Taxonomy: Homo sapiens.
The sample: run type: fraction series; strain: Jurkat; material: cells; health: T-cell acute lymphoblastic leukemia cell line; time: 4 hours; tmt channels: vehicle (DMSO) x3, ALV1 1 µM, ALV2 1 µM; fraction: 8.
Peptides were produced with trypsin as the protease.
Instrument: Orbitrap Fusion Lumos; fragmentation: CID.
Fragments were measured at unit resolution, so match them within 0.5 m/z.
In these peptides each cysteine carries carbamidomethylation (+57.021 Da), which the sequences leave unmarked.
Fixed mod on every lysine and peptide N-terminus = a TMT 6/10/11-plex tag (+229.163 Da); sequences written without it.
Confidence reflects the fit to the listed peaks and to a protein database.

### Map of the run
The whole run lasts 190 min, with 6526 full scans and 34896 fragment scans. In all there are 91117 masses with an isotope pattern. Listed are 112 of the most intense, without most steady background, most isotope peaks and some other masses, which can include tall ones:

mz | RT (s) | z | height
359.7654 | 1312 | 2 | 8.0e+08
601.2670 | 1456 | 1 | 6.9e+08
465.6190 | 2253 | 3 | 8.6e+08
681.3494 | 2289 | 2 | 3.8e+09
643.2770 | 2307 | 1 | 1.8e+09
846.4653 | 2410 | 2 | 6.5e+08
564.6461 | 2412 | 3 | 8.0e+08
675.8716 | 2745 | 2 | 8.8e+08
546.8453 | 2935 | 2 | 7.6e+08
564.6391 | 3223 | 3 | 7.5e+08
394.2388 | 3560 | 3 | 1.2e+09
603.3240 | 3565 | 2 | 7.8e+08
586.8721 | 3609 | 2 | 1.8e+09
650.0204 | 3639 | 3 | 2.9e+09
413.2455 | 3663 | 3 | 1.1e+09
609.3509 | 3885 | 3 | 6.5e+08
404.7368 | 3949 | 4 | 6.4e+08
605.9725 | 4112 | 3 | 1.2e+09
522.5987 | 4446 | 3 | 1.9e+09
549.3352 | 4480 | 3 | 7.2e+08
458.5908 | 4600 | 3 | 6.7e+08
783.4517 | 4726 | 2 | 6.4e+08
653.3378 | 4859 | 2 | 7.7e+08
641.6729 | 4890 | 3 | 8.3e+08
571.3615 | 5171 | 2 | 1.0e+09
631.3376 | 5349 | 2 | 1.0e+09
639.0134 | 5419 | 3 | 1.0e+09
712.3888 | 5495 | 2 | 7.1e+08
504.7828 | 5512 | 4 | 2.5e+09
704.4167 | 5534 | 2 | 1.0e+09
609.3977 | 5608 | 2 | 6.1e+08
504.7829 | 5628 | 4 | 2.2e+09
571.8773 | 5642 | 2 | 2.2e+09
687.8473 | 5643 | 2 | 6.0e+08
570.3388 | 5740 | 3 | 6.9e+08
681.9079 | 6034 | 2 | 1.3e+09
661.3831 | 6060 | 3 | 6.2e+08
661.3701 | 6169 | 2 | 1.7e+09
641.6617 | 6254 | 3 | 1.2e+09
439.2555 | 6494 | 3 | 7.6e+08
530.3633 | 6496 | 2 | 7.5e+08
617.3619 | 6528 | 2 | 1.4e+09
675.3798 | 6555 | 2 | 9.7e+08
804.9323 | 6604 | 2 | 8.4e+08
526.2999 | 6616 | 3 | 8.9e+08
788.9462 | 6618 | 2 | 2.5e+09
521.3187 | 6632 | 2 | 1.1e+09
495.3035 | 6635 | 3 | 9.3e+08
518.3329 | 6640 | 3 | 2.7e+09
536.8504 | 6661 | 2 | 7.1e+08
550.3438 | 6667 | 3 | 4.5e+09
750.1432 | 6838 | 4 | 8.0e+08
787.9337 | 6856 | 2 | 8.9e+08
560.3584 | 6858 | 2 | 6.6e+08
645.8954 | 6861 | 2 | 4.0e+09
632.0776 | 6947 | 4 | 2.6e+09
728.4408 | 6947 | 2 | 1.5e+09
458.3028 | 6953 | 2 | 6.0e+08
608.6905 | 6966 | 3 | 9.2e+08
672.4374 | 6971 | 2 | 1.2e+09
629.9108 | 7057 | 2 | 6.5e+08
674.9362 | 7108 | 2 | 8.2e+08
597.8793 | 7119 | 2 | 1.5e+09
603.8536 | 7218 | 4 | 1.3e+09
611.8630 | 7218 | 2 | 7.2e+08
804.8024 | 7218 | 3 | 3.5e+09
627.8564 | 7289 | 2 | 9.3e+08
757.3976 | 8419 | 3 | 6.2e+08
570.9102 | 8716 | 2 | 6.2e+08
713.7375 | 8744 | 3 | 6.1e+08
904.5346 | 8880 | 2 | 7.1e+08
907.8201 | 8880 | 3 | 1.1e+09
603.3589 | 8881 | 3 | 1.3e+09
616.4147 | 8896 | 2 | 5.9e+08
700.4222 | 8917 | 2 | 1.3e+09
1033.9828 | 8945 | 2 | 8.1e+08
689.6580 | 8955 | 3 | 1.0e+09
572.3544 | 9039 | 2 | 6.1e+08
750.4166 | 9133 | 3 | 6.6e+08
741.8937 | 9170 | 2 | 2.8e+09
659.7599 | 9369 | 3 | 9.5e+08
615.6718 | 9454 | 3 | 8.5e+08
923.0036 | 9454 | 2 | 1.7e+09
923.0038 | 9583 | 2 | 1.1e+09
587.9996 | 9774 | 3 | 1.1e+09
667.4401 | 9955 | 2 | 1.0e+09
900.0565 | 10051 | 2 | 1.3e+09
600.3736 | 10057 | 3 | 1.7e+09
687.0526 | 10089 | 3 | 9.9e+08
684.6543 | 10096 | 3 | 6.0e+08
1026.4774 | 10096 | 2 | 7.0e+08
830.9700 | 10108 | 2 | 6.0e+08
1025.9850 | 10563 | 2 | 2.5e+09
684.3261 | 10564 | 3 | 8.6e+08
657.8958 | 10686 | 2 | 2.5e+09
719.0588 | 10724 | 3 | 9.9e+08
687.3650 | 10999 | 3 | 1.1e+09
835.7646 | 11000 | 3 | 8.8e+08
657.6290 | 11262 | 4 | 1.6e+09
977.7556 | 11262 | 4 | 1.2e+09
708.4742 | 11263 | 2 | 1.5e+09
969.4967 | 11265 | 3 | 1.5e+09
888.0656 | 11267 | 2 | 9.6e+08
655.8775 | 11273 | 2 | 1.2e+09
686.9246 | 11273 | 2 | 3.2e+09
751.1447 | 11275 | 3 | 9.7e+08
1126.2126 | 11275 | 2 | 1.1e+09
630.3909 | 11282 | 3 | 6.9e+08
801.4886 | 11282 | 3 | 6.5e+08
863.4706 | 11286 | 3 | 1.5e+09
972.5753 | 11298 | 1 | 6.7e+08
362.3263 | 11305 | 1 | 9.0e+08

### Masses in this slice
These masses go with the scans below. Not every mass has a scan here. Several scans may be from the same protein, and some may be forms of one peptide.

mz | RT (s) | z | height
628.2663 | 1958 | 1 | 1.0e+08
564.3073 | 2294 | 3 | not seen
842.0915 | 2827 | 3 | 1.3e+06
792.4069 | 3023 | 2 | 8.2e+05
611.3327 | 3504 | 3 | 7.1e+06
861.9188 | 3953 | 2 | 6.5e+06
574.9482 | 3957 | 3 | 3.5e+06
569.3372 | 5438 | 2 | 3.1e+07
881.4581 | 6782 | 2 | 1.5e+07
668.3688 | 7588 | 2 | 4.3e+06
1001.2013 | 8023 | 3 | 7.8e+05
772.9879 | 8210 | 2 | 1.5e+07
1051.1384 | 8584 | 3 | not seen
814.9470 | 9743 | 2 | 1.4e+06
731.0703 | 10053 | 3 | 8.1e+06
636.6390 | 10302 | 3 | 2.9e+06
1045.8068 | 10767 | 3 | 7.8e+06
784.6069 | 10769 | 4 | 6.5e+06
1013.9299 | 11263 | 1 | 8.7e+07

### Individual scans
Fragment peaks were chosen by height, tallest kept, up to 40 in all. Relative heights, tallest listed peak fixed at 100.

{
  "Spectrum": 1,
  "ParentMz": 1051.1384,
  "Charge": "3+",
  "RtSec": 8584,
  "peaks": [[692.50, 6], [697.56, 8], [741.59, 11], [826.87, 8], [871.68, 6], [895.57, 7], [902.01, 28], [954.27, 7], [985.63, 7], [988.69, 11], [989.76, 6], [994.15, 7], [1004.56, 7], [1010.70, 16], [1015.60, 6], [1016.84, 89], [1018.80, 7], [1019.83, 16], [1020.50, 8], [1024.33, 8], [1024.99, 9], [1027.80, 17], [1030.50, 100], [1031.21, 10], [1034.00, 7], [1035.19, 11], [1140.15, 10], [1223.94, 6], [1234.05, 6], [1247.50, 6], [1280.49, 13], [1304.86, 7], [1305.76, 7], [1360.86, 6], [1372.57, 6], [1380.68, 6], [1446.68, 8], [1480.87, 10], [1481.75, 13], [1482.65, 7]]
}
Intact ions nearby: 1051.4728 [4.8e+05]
Proposed peptide: VM(ox)GIVENMSGFTCPHCTECTSVFSR (confidence 65%); else VMGIVENM(ox)SGFTCPHCTECTSVFSR (confidence 25%)
Peaks accounted for under the best match: 692.50 is y11²⁺; 871.68 is y14²⁺; 985.63 is y8; 988.69 is b7; 989.76 is b7 iso1; 1016.84 is y17²⁺

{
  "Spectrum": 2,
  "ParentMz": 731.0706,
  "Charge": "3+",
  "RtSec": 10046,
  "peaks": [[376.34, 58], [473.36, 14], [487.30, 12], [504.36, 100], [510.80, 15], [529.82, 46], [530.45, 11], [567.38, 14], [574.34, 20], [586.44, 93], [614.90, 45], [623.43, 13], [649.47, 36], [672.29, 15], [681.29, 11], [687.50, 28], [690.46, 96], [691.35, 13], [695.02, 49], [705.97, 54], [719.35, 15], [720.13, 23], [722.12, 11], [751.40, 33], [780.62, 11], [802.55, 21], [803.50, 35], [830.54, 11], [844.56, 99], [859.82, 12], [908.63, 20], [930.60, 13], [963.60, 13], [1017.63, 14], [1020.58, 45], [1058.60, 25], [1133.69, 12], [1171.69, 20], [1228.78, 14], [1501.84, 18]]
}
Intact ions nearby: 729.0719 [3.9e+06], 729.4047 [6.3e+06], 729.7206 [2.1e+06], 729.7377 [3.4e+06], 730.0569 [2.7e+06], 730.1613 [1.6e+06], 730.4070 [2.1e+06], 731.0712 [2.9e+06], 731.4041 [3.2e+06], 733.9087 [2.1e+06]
Proposed peptide: GSTVLDQQLGCLWQK (confidence 99%)
Peaks accounted for: 376.34 is y1; 487.30 is y2-NH3; 504.36 is y2; 510.80 is y6²⁺; 529.82 is b8²⁺; 567.38 is y7²⁺; 574.34 is b4; 586.44 is b9²⁺; 614.90 is b10²⁺; 687.50 is b5; 690.46 is y3; 691.35 is y3 iso1; 695.02 is b11²⁺; 751.40 is b12²⁺; 802.55 is b6; 803.50 is y4; 844.56 is b13²⁺; 908.63 is b14²⁺; 930.60 is b7; 963.60 is y5; 1020.58 is y6; 1058.60 is b8; 1133.69 is y7; 1171.69 is b9; 1228.78 is b10; 1501.84 is b12

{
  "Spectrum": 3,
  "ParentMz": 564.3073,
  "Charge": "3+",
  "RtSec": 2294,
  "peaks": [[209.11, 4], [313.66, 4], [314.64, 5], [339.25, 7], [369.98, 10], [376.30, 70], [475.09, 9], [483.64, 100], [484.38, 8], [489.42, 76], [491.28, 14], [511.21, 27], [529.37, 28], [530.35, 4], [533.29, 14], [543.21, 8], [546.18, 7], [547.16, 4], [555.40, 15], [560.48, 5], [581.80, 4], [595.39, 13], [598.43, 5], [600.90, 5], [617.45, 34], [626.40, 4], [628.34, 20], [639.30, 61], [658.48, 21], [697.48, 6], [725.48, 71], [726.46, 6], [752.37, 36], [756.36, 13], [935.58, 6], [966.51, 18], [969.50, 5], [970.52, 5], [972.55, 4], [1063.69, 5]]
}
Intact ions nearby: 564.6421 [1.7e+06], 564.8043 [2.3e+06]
Proposed peptide: GLEPVPIQHN(deam)GGSR (confidence 99%)
Peaks accounted for: 314.64 is y6²⁺; 369.98 is y7-H2O²⁺; 376.30 is y4; 475.09 is y9-H2O²⁺ or y9-NH3²⁺; 483.64 is y9²⁺; 491.28 is y5; 529.37 is b3; 530.35 is b3 iso1; 533.29 is y10²⁺; 581.80 is y11²⁺; 598.43 is a4; 600.90 is b9²⁺; 626.40 is b4; 628.34 is y6; 658.48 is b10²⁺; 697.48 is a5; 725.48 is b5; 726.46 is b5 iso1; 756.36 is y7; 935.58 is b7; 966.51 is y9; 1063.69 is b8

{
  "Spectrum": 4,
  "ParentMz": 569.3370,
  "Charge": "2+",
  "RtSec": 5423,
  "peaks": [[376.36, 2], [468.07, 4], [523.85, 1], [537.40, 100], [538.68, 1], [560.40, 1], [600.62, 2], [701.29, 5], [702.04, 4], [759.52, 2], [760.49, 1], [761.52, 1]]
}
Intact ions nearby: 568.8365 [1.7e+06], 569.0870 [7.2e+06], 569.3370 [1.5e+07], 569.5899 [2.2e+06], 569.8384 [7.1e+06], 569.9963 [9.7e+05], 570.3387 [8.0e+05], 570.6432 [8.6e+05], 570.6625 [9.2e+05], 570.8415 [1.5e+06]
Proposed peptide: M(ox)VGFIIGR (confidence 60%)
Peaks accounted for: none

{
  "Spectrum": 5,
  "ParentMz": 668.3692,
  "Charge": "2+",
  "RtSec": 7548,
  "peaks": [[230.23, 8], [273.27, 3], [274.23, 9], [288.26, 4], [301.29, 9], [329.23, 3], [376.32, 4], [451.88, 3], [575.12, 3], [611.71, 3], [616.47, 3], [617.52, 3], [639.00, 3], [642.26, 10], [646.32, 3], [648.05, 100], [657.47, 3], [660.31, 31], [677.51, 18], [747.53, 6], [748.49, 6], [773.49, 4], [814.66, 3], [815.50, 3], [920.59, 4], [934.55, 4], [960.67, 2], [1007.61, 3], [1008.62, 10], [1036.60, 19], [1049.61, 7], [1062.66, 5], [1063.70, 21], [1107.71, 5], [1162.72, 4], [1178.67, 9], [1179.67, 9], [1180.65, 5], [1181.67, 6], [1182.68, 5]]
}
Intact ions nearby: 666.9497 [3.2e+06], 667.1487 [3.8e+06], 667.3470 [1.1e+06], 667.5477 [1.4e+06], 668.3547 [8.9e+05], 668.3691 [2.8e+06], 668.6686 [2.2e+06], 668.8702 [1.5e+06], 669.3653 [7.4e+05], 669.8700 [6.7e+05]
Proposed peptide: VSSLMWEVR (confidence 98%)
Peaks accounted for: 274.23 is y2; 301.29 is a1; 329.23 is b1; 616.47 is b4; 660.31 is precursor-NH3²⁺; 747.53 is b5; 815.50 is y6-H2O; 920.59 is y7; 1007.61 is y8; 1062.66 is b7

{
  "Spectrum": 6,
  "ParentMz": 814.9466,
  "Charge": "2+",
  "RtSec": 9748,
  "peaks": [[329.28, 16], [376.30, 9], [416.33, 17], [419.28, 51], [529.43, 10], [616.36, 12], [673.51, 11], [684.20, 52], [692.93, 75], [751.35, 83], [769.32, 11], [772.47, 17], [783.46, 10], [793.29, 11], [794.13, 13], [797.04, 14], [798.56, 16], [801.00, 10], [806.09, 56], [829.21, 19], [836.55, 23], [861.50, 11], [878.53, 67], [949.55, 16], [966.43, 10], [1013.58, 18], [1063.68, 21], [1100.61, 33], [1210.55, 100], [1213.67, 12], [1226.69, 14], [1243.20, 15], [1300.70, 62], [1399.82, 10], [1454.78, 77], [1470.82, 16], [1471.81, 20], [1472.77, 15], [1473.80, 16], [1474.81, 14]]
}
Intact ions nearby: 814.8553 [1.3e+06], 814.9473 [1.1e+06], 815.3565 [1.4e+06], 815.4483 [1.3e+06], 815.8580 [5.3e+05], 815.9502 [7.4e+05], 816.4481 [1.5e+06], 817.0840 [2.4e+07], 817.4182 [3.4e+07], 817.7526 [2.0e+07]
Proposed peptide: VSLSGYINYLDR (confidence 99%)
Peaks accounted for: 329.28 is b1; 416.33 is b2; 529.43 is b3; 616.36 is b4; 673.51 is b5; 806.09 is precursor-H2O²⁺; 836.55 is b6; 949.55 is b7; 1013.58 is y8; 1063.68 is b8; 1100.61 is y9; 1213.67 is y10; 1226.69 is b9; 1300.70 is y11; 1454.78 is b11

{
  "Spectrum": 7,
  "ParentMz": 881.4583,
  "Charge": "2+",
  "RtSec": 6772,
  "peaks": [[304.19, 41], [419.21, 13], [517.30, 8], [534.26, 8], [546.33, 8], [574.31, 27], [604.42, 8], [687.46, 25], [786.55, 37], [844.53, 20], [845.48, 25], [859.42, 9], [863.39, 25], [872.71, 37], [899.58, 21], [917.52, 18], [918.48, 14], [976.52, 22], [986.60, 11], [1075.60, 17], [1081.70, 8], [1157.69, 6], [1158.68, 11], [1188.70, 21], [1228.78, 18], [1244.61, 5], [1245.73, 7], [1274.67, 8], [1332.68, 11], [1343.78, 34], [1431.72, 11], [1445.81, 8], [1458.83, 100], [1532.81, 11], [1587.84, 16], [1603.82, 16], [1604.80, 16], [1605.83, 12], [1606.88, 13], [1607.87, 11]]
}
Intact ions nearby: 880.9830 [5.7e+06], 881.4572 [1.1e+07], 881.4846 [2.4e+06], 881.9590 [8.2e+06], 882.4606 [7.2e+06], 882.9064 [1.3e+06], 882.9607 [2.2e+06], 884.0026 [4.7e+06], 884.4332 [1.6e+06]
Proposed peptide: TNELVLSLEDDER (confidence 99%)
Peaks accounted for: 304.19 is y2; 419.21 is y3; 517.30 is y4-NH3; 534.26 is y4; 546.33 is a3; 574.31 is b3; 687.46 is b4; 786.55 is b5; 845.48 is y7-H2O; 863.39 is y7; 872.71 is precursor-H2O²⁺; 899.58 is b6; 976.52 is y8; 986.60 is b7; 1075.60 is y9; 1081.70 is b8-H2O; 1188.70 is y10; 1228.78 is b9; 1343.78 is b10; 1431.72 is y12; 1458.83 is b11; 1587.84 is b12

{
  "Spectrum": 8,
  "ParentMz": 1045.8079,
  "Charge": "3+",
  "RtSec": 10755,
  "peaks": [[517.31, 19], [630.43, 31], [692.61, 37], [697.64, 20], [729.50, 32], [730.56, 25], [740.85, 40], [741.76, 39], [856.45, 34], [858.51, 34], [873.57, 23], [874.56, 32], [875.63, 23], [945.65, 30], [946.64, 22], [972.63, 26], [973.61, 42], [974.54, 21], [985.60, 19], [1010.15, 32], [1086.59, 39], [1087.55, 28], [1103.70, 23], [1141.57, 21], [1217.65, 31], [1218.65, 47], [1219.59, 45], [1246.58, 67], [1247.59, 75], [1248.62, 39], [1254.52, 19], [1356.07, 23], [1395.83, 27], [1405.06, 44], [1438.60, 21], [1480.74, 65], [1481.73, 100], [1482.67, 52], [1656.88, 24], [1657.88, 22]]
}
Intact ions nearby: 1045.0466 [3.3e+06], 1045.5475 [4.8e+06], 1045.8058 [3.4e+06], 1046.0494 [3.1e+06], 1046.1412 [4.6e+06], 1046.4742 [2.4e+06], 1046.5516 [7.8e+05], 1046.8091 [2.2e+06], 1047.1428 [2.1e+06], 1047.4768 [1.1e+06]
Proposed peptide: VMGIVENMSGFTCPHCTECTSVFSR (confidence 99%)
Peaks accounted for: 517.31 is b3; 630.43 is b4; 692.61 is y11²⁺; 729.50 is b5; 740.85 is y12²⁺; 856.45 is y7; 858.51 is b6; 945.65 is b15²⁺; 972.63 is b7; 973.61 is y16²⁺; 985.60 is y8; 1086.59 is y9; 1087.55 is y9 iso1; 1103.70 is b8; 1246.58 is y10; 1247.59 is b10; 1248.62 is b10 iso1; 1480.74 is y12

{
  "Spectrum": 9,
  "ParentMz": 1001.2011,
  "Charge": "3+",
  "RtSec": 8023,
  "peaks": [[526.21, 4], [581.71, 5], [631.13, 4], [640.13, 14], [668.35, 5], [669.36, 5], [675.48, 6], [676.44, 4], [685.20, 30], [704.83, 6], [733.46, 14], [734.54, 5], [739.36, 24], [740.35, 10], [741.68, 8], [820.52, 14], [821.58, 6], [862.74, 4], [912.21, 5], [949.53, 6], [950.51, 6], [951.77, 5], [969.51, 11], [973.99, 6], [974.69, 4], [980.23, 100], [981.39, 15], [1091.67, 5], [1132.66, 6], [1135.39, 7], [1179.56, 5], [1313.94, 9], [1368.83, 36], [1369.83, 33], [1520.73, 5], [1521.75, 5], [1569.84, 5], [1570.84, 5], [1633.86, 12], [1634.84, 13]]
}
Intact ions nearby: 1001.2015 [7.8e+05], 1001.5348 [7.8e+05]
Proposed peptide: M(ox)QYAPNTQVEILPQGHESPIFK (confidence 99%)
Peaks accounted for: 640.13 is b9²⁺; 668.35 is b3; 685.20 is y10²⁺ or y16³⁺; 733.46 is y4; 734.54 is y4 iso1; 739.36 is b4; 740.35 is b4 iso1; 741.68 is y11²⁺; 820.52 is y5; 821.58 is y5 iso1; 862.74 is y13²⁺; 912.21 is y14²⁺; 949.53 is y6; 1091.67 is b17²⁺; 1179.56 is b8; 1313.94 is b21²⁺; 1368.83 is y10; 1369.83 is y10 iso1; 1520.73 is b11; 1521.75 is b11 iso1; 1633.86 is b12; 1634.84 is b12 iso1

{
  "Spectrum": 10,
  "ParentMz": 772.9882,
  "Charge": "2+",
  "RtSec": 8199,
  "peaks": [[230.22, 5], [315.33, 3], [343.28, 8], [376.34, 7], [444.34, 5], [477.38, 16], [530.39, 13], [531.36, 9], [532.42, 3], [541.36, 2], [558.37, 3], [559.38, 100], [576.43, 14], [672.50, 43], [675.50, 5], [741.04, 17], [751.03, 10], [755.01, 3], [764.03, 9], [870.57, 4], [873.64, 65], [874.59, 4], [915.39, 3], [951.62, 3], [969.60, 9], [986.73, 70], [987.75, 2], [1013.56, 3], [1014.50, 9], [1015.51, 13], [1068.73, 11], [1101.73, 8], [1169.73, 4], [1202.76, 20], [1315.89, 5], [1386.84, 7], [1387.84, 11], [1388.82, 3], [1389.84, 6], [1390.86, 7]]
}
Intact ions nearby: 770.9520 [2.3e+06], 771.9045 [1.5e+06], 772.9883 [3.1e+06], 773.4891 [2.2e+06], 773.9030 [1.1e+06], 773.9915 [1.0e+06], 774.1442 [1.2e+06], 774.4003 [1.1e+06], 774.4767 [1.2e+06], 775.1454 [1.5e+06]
Proposed peptide: LTDLPTVVTK (confidence 99%)
Peaks accounted for: 315.33 is a1; 343.28 is b1; 376.34 is y1; 444.34 is b2; 477.38 is y2; 541.36 is b3-H2O; 558.37 is y3-H2O; 559.38 is b3; 576.43 is y3; 672.50 is b4; 675.50 is y4; 764.03 is precursor-H2O²⁺; 870.57 is b6; 873.64 is y6; 874.59 is y6 iso1; 951.62 is b7-H2O; 969.60 is b7; 986.73 is y7; 987.75 is y7 iso1; 1068.73 is b8; 1101.73 is y8; 1169.73 is b9; 1202.76 is y9

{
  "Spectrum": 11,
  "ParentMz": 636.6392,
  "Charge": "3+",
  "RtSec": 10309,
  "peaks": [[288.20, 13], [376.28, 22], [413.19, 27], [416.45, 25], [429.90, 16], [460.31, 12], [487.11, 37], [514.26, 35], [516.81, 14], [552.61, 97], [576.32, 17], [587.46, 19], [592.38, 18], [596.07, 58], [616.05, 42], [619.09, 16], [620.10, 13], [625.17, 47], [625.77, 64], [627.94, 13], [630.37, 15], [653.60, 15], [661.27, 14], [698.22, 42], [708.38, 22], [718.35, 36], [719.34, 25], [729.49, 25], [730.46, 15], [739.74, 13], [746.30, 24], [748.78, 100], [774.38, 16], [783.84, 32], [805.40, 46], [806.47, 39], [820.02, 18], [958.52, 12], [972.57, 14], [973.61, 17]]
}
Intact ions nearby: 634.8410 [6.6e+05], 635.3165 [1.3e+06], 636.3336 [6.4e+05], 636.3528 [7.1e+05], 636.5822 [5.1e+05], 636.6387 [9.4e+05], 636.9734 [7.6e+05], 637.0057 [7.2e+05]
Against scan 8, the neutral mass is about 1227.51 Da lighter. Shared peaks include that scan's b4, b5 and b7.
Proposed peptide: VMGIVENMSGFTCPH (confidence 99%)
Peaks accounted for: 413.19 is y3; 429.90 is b6²⁺; 460.31 is b2; 487.11 is b7²⁺; 514.26 is y4; 516.81 is y9-H2O²⁺; 552.61 is b8²⁺; 596.07 is b9²⁺; 630.37 is b4; 661.27 is y5; 698.22 is b11²⁺; 718.35 is y6; 729.49 is b5; 730.46 is b5 iso1; 748.78 is b12²⁺; 805.40 is y7; 972.57 is b7

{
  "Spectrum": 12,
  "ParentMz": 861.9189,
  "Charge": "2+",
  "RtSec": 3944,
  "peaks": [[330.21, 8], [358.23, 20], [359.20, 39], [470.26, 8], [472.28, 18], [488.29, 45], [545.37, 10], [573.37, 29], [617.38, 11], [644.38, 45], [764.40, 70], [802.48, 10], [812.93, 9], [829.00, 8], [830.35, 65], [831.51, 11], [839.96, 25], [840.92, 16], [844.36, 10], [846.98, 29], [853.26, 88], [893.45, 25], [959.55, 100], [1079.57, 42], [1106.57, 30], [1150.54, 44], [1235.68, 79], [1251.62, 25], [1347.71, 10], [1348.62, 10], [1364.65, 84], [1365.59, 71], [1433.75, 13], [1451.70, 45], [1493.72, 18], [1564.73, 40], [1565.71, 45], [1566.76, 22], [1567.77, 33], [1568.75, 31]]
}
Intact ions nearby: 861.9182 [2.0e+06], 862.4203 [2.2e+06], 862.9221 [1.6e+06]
Proposed peptide: QNTAWEFEESPR (confidence 99%)
Peaks accounted for: 330.21 is a1; 358.23 is b1; 359.20 is y3; 470.26 is y4-H2O; 472.28 is b2; 488.29 is y4; 545.37 is a3; 573.37 is b3; 617.38 is y5; 644.38 is b4; 764.40 is y6; 802.48 is a5; 830.35 is b5; 831.51 is b5 iso1; 853.26 is precursor-H2O²⁺; 893.45 is y7; 959.55 is b6; 1079.57 is y8; 1106.57 is b7; 1150.54 is y9; 1235.68 is b8; 1251.62 is y10; 1347.71 is b9-NH3 or y11-H2O; 1364.65 is b9; 1433.75 is b10-H2O; 1451.70 is b10

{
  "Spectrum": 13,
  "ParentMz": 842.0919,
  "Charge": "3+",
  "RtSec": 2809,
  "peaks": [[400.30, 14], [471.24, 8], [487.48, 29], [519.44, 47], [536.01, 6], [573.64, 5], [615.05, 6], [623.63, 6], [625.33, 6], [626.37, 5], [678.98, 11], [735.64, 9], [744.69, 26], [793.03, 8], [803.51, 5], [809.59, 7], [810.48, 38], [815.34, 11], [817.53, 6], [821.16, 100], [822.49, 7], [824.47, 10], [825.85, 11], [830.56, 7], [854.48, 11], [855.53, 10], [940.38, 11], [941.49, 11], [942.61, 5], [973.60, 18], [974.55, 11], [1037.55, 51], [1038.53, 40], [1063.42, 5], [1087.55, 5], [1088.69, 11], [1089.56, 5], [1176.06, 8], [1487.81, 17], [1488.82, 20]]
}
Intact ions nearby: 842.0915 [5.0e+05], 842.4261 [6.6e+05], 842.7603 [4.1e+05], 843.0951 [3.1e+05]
Proposed peptide: VAPQNDSFGTQLPPM(ox)HQQQR (confidence 90%)
Peaks accounted for: 400.30 is b2; 519.44 is y8²⁺; 615.05 is b10-H2O²⁺; 625.33 is b4; 678.98 is b11-H2O²⁺; 735.64 is b12-H2O²⁺; 744.69 is b12²⁺; 854.48 is b6; 940.38 is y7; 1037.55 is y8; 1038.53 is y8 iso1; 1088.69 is b8; 1176.06 is b19²⁺; 1487.81 is b12

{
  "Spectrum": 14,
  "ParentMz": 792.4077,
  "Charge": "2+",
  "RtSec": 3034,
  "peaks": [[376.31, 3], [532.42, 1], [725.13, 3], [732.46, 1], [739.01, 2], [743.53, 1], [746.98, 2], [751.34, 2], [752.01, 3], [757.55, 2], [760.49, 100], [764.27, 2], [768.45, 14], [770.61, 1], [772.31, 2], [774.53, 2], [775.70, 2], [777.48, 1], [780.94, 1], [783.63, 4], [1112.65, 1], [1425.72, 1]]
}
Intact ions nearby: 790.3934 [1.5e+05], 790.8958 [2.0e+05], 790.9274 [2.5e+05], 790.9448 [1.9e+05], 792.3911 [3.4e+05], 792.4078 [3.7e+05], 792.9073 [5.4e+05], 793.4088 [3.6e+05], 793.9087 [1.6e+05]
Proposed peptide: NM(ox)GYLNSSPLSR (confidence 60%)
Peaks accounted for: 760.49 is y7; 783.63 is precursor-H2O²⁺

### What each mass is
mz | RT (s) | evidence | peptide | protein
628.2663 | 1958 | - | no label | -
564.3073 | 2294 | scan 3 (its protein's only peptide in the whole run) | GLEPVPIQHN(deam)GGSR | BCCIP (rests on one peptide)
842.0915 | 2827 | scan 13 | VAPQNDSFGTQLPPM(ox)HQQQR | a variant or close relative of FUBP1
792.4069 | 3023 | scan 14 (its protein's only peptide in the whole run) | NM(ox)GYLNSSPLSR (uncertain) | CFAP97, if the peptide is right (rests on one peptide)
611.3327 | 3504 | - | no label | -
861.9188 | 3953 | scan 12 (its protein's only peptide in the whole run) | QNTAWEFEESPR | TNRC6C (rests on one peptide)
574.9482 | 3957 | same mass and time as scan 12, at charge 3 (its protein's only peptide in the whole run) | QNTAWEFEESPR | TNRC6C (rests on one peptide)
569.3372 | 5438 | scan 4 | M(ox)VGFIIGR (uncertain) | FUBP1 (or a close relative), if the peptide is right
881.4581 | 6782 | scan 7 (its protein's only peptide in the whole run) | TNELVLSLEDDER | C2orf76 (rests on one peptide)
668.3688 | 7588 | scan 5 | VSSLMWEVR | PHIP
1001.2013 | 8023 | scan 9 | M(ox)QYAPNTQVEILPQGHESPIFK | CAPG
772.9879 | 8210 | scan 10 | LTDLPTVVTK | ZBED4
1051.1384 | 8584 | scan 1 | VM(ox)GIVENMSGFTCPHCTECTSVFSR (site uncertain) | NUBP2
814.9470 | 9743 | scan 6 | VSLSGYINYLDR | WDR1
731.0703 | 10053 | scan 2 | GSTVLDQQLGCLWQK | WDR1
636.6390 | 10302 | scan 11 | VMGIVENMSGFTCPH | NUBP2
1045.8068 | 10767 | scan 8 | VMGIVENMSGFTCPHCTECTSVFSR | NUBP2
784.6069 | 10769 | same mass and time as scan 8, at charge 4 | VMGIVENMSGFTCPHCTECTSVFSR | NUBP2
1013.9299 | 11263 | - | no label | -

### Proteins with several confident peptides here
- Scans 1, 8 and 11: 2 peptides of Cytosolic Fe-S cluster assembly factor NUBP2 (NUBP2, Q9Y5Y2). These scans cover residues 184-208 of its 271 residues.
- Scans 2 and 6: 2 peptides of WD repeat-containing protein 1 (WDR1, O75083). These scans cover residues 275-289 and 295-306 of its 606 residues.